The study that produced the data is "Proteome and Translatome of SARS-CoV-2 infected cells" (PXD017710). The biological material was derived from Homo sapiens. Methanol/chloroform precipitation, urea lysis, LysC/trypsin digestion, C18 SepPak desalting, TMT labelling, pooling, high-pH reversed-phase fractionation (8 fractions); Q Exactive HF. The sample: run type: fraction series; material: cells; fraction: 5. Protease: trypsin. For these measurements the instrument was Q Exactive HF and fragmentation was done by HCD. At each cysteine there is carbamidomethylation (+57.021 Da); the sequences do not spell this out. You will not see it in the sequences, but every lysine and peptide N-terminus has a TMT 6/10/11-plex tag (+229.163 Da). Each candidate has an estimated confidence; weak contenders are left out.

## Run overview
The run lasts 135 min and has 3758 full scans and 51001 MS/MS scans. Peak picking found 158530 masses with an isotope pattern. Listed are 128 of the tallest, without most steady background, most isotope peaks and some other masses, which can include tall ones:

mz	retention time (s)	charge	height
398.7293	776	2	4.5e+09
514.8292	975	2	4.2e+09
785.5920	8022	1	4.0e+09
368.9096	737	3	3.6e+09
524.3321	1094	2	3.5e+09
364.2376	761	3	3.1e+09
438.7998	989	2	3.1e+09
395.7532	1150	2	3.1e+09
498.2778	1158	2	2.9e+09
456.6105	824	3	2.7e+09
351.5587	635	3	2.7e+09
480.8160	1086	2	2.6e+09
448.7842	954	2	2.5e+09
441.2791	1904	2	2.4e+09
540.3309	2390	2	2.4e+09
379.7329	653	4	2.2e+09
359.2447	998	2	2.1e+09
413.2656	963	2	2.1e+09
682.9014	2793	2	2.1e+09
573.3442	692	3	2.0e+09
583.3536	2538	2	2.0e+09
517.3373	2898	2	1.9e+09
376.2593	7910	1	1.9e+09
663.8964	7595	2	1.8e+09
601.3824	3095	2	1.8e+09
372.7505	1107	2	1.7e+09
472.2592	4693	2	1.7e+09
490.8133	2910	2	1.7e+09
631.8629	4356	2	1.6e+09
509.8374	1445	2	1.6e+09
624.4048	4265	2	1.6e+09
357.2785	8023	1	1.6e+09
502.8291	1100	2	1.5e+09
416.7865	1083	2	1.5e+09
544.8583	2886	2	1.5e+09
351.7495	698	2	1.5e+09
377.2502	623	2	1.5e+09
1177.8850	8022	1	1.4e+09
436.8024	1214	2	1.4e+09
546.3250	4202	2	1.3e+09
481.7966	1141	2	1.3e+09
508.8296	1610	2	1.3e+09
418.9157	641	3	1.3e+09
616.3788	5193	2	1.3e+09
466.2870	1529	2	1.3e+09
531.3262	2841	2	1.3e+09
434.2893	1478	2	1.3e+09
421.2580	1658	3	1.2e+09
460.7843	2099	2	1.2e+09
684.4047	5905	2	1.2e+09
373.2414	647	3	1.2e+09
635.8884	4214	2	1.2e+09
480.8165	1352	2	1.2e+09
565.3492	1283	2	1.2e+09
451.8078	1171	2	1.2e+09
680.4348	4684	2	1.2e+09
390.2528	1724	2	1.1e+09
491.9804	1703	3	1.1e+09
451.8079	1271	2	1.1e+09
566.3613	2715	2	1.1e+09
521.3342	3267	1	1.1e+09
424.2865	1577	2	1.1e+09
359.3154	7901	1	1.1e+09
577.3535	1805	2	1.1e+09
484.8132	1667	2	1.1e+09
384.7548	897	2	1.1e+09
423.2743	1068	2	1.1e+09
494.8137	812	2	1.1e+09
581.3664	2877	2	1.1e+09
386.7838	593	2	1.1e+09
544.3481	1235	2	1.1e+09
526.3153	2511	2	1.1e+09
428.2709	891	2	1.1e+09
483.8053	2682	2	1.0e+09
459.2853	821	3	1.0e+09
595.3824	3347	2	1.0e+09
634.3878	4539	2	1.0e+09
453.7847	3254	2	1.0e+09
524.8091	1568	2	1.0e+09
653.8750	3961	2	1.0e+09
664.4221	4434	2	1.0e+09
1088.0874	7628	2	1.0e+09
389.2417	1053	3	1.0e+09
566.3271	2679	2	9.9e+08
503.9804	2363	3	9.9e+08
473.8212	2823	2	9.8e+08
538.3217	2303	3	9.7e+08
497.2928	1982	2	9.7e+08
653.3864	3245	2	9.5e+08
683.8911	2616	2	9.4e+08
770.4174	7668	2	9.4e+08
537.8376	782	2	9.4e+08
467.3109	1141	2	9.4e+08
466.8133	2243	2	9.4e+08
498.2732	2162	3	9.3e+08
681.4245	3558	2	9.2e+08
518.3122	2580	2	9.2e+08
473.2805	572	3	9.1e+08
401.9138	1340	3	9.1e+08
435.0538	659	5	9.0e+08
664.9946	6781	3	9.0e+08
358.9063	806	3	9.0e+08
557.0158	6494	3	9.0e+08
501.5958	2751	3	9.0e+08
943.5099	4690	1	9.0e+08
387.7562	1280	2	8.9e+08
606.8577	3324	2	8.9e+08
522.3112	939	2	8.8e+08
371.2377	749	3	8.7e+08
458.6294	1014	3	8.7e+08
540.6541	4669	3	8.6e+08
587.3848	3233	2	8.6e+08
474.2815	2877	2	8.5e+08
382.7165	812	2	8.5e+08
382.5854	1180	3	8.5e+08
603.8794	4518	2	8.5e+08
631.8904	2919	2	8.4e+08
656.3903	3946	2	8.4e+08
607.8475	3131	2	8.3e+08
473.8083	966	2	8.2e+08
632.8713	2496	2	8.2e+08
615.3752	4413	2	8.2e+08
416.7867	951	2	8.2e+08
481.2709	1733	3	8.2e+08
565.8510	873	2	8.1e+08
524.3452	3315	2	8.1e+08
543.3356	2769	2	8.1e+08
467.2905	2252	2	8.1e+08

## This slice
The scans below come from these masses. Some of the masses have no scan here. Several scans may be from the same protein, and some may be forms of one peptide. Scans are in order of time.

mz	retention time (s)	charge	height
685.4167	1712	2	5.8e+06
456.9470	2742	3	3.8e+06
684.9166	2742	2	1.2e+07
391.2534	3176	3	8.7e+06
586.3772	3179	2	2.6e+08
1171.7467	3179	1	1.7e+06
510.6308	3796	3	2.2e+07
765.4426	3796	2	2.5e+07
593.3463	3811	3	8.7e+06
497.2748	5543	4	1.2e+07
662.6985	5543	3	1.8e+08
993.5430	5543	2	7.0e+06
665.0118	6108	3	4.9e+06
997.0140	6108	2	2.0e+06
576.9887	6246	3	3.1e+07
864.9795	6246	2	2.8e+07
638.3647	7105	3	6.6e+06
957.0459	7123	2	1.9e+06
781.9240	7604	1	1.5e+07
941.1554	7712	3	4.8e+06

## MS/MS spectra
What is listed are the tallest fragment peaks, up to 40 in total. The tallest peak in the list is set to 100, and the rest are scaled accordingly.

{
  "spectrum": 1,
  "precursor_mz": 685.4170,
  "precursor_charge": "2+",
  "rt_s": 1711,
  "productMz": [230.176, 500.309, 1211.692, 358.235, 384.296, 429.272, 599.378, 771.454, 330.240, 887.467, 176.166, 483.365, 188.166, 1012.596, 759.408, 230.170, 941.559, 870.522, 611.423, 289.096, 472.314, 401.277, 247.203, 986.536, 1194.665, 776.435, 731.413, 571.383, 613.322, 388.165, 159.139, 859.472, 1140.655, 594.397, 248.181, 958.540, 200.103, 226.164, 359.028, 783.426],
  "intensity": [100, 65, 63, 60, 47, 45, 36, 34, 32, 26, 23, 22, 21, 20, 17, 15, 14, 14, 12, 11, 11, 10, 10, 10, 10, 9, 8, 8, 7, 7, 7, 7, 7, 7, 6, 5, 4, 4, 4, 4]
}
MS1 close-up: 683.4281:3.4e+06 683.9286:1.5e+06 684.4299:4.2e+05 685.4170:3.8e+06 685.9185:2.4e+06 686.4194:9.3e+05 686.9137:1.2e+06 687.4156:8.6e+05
Putative peptide: unknown

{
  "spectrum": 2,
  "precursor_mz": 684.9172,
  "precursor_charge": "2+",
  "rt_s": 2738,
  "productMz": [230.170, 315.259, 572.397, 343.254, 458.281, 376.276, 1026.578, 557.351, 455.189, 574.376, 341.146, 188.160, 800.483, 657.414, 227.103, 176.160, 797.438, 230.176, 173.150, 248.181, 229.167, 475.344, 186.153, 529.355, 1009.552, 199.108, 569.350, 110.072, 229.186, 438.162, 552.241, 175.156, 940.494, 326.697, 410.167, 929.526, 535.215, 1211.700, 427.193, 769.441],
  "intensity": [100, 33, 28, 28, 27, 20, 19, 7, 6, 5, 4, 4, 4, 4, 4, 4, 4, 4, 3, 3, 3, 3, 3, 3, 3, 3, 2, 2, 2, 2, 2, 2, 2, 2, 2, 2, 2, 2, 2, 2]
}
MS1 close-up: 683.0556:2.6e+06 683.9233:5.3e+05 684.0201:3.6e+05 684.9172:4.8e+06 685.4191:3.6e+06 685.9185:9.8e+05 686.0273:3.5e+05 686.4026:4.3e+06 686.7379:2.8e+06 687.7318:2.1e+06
Putative peptide: IPENNPVK
Posterior probability: 0.99
Fragment annotation:
internal PE-CO	199.108
internal PE	227.103
cleaved tag	230.170
a1	315.259
internal PEN	341.146
b1	343.254
y1	376.276
internal PENN	455.189
y2	475.344
internal PENNP	552.241
b3	569.350
y3	572.397
a5	769.441
b5	797.438
y5	800.483
y6	929.526
y7-NH3	1009.552
y7	1026.578

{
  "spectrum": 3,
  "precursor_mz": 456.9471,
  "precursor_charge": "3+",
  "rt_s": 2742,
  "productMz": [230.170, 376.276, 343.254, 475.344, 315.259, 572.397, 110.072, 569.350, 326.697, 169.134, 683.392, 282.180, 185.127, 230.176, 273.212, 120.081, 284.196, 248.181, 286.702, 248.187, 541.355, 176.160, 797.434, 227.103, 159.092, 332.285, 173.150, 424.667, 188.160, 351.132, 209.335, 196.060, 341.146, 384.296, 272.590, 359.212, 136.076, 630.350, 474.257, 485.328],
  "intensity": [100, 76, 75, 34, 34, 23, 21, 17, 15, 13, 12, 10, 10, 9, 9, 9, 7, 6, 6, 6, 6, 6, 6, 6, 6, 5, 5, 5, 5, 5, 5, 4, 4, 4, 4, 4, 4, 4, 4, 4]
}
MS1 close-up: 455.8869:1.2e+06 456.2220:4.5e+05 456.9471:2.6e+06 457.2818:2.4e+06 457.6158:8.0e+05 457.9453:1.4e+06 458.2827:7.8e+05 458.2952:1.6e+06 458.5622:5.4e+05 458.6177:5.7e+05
Same neutral mass as scan 2, at another charge and at about the same time. Shared peaks include scan 2's b1, b3, b5, y1, y2 and y3.
Putative peptide: IPENNPVK
Posterior probability: 0.99
Fragment annotation:
internal PE	227.103
cleaved tag	230.170
y3²⁺	286.702
a1	315.259
internal PEN	341.146
b1	343.254
y1	376.276
y2	475.344
a3	541.355
b3	569.350
y3	572.397
b4	683.392
b5	797.434

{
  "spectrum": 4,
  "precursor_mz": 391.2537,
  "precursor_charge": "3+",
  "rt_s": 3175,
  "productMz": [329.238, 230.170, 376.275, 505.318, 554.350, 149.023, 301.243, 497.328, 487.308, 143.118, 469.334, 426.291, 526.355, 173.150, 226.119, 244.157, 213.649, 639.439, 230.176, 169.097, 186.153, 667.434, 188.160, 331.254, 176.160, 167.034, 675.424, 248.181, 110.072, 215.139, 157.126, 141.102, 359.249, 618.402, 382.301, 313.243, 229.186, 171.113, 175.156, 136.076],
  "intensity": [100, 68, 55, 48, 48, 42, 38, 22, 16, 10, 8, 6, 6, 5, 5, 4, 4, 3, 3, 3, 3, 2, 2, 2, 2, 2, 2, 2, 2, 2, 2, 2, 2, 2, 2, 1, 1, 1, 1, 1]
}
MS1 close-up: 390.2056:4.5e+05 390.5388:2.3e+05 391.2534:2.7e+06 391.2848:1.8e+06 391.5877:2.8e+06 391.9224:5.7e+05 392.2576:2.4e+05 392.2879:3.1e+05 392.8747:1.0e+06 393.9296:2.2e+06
Putative peptide: VPAGLEK
Posterior probability: 0.99
Fragment annotation:
internal PA-CO	141.102
internal GL-CO	143.118
internal PA	169.097
internal GL	171.113
internal PAG	226.119
cleaved tag	230.170
y2-H2O²⁺	244.157
a1	301.243
b1	329.238
y1-NH3	359.249
y1	376.275
b2	426.291
a3	469.334
y2-H2O	487.308
b3	497.328
y2	505.318
a4	526.355
b4	554.350
y3	618.402
a5	639.439
b5	667.434
y4	675.424

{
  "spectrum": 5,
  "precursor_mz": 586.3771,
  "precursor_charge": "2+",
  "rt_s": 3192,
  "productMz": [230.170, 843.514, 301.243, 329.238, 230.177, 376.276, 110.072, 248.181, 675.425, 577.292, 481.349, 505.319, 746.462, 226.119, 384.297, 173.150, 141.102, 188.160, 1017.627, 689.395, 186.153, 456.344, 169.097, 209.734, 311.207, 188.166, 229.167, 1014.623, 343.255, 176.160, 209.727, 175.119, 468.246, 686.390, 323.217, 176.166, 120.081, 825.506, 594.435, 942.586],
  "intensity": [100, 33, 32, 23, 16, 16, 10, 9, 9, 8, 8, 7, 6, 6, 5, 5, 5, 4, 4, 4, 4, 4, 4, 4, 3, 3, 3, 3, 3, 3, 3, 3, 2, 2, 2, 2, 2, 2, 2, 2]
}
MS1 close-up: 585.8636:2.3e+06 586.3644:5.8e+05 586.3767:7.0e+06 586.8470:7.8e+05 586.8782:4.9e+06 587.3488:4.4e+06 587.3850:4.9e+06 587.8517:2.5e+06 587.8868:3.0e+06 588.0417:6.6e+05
Same neutral mass as scan 4, in a different charge state and at about the same time. Shared peaks include scan 4's b1, y1, y2 and y4.
Putative peptide: VPAGLEK
Posterior probability: 0.99
Fragment annotation:
internal PAG	226.119
cleaved tag	230.170
a1	301.243
b1	329.238
y1	376.276
internal PAGLE	468.246
y2	505.319
y4	675.425
y5	746.462
y6-H2O	825.506
y6	843.514

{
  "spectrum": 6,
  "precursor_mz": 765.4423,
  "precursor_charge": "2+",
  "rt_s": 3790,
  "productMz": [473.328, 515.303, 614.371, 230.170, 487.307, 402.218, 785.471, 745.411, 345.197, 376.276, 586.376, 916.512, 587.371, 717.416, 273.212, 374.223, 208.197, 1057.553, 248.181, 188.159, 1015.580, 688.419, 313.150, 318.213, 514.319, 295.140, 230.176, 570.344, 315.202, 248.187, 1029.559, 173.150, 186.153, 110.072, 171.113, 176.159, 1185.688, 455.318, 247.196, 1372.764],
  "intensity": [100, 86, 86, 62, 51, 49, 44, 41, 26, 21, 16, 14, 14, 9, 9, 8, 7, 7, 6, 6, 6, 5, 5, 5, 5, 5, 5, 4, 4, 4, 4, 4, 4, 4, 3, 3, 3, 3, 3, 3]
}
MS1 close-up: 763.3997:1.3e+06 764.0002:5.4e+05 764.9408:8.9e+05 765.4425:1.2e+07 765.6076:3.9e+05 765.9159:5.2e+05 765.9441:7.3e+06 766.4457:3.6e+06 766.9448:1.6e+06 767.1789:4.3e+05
Putative peptide: DGIVMPTNPK
Posterior probability: 0.99
Fragment annotation:
internal GI	171.113
cleaved tag	230.170
internal PTN-H2O	295.140
internal PTN	313.150
b1	345.197
a2	374.223
y1	376.276
b2	402.218
y2-H2O	455.318
y2	473.328
a3	487.307
b3	515.303
y3-NH3	570.344
a4	586.376
y3	587.371
b4	614.371
y4	688.419
a5	717.416
b5	745.411
y5	785.471
y6	916.512
y7	1015.580
a8	1029.559
b8	1057.553
y9	1185.688

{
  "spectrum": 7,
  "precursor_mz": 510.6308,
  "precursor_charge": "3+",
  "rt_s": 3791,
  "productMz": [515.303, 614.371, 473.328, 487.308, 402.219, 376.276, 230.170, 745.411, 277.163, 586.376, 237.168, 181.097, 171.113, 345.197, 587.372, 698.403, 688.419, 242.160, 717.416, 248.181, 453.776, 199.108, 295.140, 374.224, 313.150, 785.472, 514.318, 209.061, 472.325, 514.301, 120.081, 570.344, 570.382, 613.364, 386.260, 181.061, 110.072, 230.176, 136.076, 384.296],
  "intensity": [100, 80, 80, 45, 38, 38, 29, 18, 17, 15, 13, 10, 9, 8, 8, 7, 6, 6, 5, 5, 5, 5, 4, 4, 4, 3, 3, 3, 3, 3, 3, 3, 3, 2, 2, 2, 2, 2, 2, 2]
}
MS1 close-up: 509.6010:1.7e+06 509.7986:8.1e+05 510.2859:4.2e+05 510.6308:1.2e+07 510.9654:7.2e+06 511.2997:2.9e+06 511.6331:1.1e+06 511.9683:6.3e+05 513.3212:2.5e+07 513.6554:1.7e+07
The same neutral mass as scan 6, in a different charge state and at about the same time. Shared peaks include scan 6's b3, b4, b5, y1, y2, y3, y4 and y5.
Putative peptide: DGIVMPTNPK
Posterior probability: 0.99
Fragment annotation:
internal GI	171.113
internal PT-H2O	181.097
internal PT	199.108
cleaved tag	230.170
y2²⁺	237.168
internal PTN-H2O	295.140
internal PTN	313.150
b1	345.197
a2	374.224
y1	376.276
b2	402.219
y2	473.328
a3	487.308
b3	515.303
y3-NH3	570.344
a4	586.376
y3	587.372
b4	614.371
y4	688.419
a5	717.416
b5	745.411
y5	785.472

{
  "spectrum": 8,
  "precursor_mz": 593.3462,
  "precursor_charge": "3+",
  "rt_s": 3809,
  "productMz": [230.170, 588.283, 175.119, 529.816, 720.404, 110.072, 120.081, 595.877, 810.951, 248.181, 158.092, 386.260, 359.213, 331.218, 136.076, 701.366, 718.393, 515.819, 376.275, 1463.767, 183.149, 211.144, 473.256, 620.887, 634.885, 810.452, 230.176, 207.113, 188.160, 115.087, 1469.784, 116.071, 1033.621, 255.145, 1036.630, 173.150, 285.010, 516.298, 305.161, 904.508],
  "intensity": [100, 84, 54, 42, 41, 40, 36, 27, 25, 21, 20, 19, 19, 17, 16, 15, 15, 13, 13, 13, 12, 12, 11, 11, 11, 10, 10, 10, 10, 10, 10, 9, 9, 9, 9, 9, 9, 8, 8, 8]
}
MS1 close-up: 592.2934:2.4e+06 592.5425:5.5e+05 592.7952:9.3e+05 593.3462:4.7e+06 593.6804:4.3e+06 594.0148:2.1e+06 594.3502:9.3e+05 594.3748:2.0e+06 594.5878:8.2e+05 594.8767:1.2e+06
Putative peptide: ENDIKPLTSFR
Posterior probability: 0.99
Fragment annotation:
imm(F)	120.081
y1-NH3	158.092
y1	175.119
internal PL-CO	183.149
internal PL	211.144
cleaved tag	230.170
y2-NH3	305.161
a1	331.218
b1	359.213
b2	473.256
b5²⁺	529.816
b3	588.283
y8²⁺	595.877
b7²⁺	634.885
b4	701.366
y6	720.404

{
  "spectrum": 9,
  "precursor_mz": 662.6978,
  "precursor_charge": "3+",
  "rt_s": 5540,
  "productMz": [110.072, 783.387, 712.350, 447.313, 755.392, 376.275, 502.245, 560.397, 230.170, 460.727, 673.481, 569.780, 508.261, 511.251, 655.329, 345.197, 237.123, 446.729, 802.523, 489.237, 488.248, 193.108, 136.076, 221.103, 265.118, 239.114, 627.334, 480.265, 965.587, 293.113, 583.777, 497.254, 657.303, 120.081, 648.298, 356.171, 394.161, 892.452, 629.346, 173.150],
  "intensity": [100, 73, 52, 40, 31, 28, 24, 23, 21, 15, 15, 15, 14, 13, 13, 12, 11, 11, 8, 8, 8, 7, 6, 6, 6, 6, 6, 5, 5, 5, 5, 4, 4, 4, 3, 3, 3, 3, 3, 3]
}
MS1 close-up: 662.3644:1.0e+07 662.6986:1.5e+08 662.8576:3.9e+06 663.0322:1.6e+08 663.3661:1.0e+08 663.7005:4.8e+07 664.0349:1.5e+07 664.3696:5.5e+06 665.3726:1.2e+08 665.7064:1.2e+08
Putative peptide: DYFGAHTYELLAK
Posterior probability: 0.99
Fragment annotation:
imm(H)	110.072
imm(F)	120.081
imm(Y)	136.076
internal HT-H2O	221.103
cleaved tag	230.170
internal TY-CO	237.123
internal HT	239.114
internal TY	265.118
internal YE	293.113
b1	345.197
y1	376.275
internal TYE	394.161
y2	447.313
b6²⁺	460.727
a2	480.265
b7-H2O²⁺	502.245
b2	508.261
b7²⁺	511.251
y3	560.397
b8-H2O²⁺	583.777
a3	627.334
b9-H2O²⁺	648.298
b3	655.329
b9²⁺	657.303
y4	673.481
b4	712.350
a5	755.392
b5	783.387
y5	802.523
y6	965.587

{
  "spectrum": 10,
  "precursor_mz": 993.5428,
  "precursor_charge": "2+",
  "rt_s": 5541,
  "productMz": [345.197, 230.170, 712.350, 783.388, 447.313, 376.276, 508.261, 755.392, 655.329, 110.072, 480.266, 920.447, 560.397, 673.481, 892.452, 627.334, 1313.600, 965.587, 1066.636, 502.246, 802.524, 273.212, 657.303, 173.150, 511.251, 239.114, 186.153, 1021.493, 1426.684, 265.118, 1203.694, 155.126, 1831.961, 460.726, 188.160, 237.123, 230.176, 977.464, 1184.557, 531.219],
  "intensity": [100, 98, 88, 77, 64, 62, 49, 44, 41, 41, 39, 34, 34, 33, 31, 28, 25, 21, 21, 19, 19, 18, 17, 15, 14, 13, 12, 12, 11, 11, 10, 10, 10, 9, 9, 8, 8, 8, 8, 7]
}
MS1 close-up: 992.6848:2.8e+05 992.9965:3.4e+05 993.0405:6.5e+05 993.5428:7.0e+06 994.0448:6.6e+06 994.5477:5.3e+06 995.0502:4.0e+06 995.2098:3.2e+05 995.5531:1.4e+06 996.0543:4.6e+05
The same neutral mass as scan 9, in a different charge state and at about the same time. Recurring here: scan 9's b7²⁺, b9²⁺, y1, y2, y3, y4, y5 and y6.
Putative peptide: DYFGAHTYELLAK
Posterior probability: 0.99
Fragment annotation:
imm(H)	110.072
cleaved tag	230.170
internal TY-CO	237.123
internal HT	239.114
internal TY	265.118
b1	345.197
y1	376.276
y2	447.313
b6²⁺	460.726
a2	480.266
b7-H2O²⁺	502.246
b2	508.261
b7²⁺	511.251
internal HTYE	531.219
y3	560.397
a3	627.334
b3	655.329
b9²⁺	657.303
y4	673.481
b4	712.350
a5	755.392
b5	783.388
y5	802.524
a6	892.452
b6	920.447
y6	965.587
b7	1021.493
y7	1066.636
b8	1184.557
y8	1203.694
b9	1313.600
b10	1426.684

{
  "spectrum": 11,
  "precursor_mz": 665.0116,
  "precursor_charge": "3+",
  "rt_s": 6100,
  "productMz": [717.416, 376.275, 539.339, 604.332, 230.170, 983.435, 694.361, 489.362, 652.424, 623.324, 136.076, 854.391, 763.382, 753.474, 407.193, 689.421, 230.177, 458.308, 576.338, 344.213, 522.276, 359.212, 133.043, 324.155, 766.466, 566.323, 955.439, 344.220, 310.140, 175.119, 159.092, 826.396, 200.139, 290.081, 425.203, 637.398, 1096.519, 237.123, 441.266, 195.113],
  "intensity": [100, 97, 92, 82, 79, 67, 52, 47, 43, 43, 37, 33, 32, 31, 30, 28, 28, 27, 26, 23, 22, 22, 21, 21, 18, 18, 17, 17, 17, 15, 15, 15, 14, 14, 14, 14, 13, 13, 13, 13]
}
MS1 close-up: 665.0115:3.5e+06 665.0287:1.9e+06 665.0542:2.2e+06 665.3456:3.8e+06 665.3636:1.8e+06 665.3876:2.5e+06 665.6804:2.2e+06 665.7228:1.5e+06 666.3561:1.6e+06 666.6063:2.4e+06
Putative peptide: EYTACELMNIYK
Posterior probability: 0.99
Fragment annotation:
imm(C(cam))	133.043
imm(Y)	136.076
cleaved tag	230.170
internal CE	290.081
b1	359.212
y1	376.275
b2	522.276
y2	539.339
b3	623.324
y3	652.424
b4	694.361
y4	766.466
a5	826.396
b5	854.391
a6	955.439
b6	983.435
b7	1096.519

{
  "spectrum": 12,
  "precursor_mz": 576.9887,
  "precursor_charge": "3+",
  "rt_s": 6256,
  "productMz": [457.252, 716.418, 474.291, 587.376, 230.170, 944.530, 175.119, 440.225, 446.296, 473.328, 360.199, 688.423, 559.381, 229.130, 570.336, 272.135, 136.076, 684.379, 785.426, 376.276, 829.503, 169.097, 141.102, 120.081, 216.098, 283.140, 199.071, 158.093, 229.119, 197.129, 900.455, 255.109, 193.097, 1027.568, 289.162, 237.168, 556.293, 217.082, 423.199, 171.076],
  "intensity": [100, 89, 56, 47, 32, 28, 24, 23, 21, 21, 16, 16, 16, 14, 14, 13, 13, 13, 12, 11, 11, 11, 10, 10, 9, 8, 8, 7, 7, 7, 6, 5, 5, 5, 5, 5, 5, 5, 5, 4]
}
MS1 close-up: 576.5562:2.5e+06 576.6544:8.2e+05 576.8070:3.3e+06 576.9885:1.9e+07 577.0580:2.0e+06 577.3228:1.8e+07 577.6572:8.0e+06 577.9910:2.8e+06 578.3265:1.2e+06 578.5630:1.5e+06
Putative peptide: PFLELDTNLPANR
Posterior probability: 0.99
Fragment annotation:
imm(F)	120.081
internal PA-CO	141.102
y1-NH3	158.093
internal PA	169.097
y1	175.119
internal DT-H2O	199.071
internal TN	216.098
internal DT	217.082
internal LD	229.119
y4²⁺	229.130
cleaved tag	230.170
y2-NH3	272.135
internal PAN	283.140
y2	289.162
y3	360.199
y4-NH3	440.225
a2	446.296
y4	457.252
b2	474.291
a3	559.381
y5	570.336
b3	587.376
y6	684.379
a4	688.423
b4	716.418
y7	785.426
b5	829.503
y8	900.455
b6	944.530
b7-H2O	1027.568

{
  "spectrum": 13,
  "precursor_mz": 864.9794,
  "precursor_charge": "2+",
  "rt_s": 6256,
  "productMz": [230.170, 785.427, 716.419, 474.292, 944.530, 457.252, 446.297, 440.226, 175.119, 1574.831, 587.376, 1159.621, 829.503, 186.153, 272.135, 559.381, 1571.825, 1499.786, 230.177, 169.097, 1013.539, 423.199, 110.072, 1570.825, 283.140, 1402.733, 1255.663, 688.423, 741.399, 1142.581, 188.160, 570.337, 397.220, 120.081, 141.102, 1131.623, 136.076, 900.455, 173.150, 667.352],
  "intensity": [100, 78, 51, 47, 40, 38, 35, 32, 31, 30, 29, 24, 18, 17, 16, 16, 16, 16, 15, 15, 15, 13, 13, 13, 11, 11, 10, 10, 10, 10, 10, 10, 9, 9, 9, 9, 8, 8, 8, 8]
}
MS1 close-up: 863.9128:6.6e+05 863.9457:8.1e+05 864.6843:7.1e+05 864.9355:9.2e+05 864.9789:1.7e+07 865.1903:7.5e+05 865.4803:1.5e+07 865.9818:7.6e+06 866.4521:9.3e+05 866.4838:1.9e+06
The same neutral mass as scan 12, in a different charge state and at about the same time. Recurring here: that scan's b4, b5, b6, y1, y4, y5, y7 and y8.
Putative peptide: PFLELDTNLPANR
Posterior probability: 0.99
Fragment annotation:
imm(F)	120.081
internal PA-CO	141.102
internal PA	169.097
y1	175.119
cleaved tag	230.170
y2-NH3	272.135
internal PAN	283.140
y4-NH3	440.226
a2	446.297
y4	457.252
b2	474.292
a3	559.381
y5	570.337
b3	587.376
y6-NH3	667.352
a4	688.423
b4	716.419
y7	785.427
b5	829.503
y8	900.455
b6	944.530
y9	1013.539
a8	1131.623
y10	1142.581
b8	1159.621
y11	1255.663
y12	1402.733

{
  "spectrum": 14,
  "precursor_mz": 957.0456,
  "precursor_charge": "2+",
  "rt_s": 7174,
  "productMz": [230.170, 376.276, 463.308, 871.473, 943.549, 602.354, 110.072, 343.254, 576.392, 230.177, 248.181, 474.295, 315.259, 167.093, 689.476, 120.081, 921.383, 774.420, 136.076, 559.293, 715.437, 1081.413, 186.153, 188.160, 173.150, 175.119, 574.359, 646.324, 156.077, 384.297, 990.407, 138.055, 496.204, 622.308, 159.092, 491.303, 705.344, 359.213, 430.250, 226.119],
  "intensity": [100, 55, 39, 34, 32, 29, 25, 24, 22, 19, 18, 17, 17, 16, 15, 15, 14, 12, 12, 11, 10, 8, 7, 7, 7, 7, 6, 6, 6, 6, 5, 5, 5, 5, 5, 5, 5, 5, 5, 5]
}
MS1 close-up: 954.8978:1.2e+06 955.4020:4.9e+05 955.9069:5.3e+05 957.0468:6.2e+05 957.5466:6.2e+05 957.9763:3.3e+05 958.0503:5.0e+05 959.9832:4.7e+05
Putative peptide: IMQLLDVPPGEDK
Posterior probability: 0.99
Fragment annotation:
cleaved tag	230.170
a1	315.259
b1	343.254
y1	376.276
b2	474.295
y2	491.303
internal PPGED	496.204
a3	574.359
b3	602.354
b4	715.437
y5	774.420
y6	871.473
b6	943.549

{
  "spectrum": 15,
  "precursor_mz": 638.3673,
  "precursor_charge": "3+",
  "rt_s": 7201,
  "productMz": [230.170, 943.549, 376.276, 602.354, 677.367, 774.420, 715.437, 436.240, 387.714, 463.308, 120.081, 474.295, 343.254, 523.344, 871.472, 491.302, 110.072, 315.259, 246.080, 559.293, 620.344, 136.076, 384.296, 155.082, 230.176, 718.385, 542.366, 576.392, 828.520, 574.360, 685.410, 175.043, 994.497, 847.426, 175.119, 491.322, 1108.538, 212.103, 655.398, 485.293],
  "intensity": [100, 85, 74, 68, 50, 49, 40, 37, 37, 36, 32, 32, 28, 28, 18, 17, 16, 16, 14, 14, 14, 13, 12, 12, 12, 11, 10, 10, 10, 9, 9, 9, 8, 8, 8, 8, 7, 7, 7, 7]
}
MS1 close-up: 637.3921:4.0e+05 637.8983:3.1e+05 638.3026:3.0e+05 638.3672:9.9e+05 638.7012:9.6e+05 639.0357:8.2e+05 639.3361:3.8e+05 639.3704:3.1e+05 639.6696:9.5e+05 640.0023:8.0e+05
The same neutral mass as scan 14, in a different charge state and at about the same time. Shared peaks include that scan's b2, b3, b4, b6, y1, y2, y5 and y6.
Putative peptide: IMQLLDVPPGEDK
Posterior probability: 0.99
Fragment annotation:
internal PG	155.082
cleaved tag	230.170
a1	315.259
b1	343.254
y1	376.276
y5²⁺	387.714
y6²⁺	436.240
b2	474.295
y2	491.302
a3	574.360
b3	602.354
y3	620.344
y4	677.367
b4	715.437
y5	774.420
b5	828.520
y6	871.472
b6	943.549

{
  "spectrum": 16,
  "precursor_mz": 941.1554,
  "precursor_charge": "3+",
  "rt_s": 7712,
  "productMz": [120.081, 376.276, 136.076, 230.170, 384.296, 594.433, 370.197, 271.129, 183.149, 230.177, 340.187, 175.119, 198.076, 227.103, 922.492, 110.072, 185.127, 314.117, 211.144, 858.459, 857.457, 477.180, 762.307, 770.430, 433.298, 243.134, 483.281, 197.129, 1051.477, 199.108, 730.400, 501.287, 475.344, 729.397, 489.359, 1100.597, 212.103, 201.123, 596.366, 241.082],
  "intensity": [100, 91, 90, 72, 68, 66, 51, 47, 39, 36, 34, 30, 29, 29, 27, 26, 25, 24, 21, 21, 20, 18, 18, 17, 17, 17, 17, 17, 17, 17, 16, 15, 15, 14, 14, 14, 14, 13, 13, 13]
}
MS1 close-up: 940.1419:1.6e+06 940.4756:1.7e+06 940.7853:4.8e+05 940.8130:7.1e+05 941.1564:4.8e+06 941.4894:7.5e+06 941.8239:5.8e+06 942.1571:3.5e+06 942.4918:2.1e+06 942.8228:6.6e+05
Putative peptide: no reliable match

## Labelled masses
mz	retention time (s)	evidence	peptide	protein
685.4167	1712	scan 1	no label	-
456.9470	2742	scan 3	IPENNPVK	F11R
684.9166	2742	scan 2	IPENNPVK	F11R
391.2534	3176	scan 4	VPAGLEK	DDT (or a close relative)
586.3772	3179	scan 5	VPAGLEK	DDT (or a close relative)
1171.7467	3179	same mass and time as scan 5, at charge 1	VPAGLEK	DDT (or a close relative)
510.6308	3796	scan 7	DGIVMPTNPK	F11R
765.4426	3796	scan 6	DGIVMPTNPK	F11R
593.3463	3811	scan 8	ENDIKPLTSFR	LBR
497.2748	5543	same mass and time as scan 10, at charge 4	DYFGAHTYELLAK	PGD
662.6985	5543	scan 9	DYFGAHTYELLAK	PGD
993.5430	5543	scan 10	DYFGAHTYELLAK	PGD
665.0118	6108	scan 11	EYTACELMNIYK	FARSB
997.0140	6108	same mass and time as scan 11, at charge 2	EYTACELMNIYK	FARSB
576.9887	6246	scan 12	PFLELDTNLPANR	DDT (or a close relative)
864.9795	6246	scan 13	PFLELDTNLPANR	DDT (or a close relative)
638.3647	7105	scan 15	IMQLLDVPPGEDK	FARSB
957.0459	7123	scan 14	IMQLLDVPPGEDK	FARSB
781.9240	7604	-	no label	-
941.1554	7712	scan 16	no label	-

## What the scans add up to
- Scans 2, 3, 6 and 7: 2 peptides of Junctional adhesion molecule A (F11R, Q9Y624). These scans cover residues 40-47 and 169-178 of its 299 residues.
- Scans 4, 5, 12 and 13: 2 peptides of D-dopachrome decarboxylase (DDT, P30046). These scans cover residues 2-21 of its 118 residues. Each could also come from a close relative.
- Scans 11, 14 and 15: 2 peptides of Phenylalanine--tRNA ligase beta subunit (FARSB, Q9NSD9). These scans cover residues 191-202 and 518-530 of its 589 residues.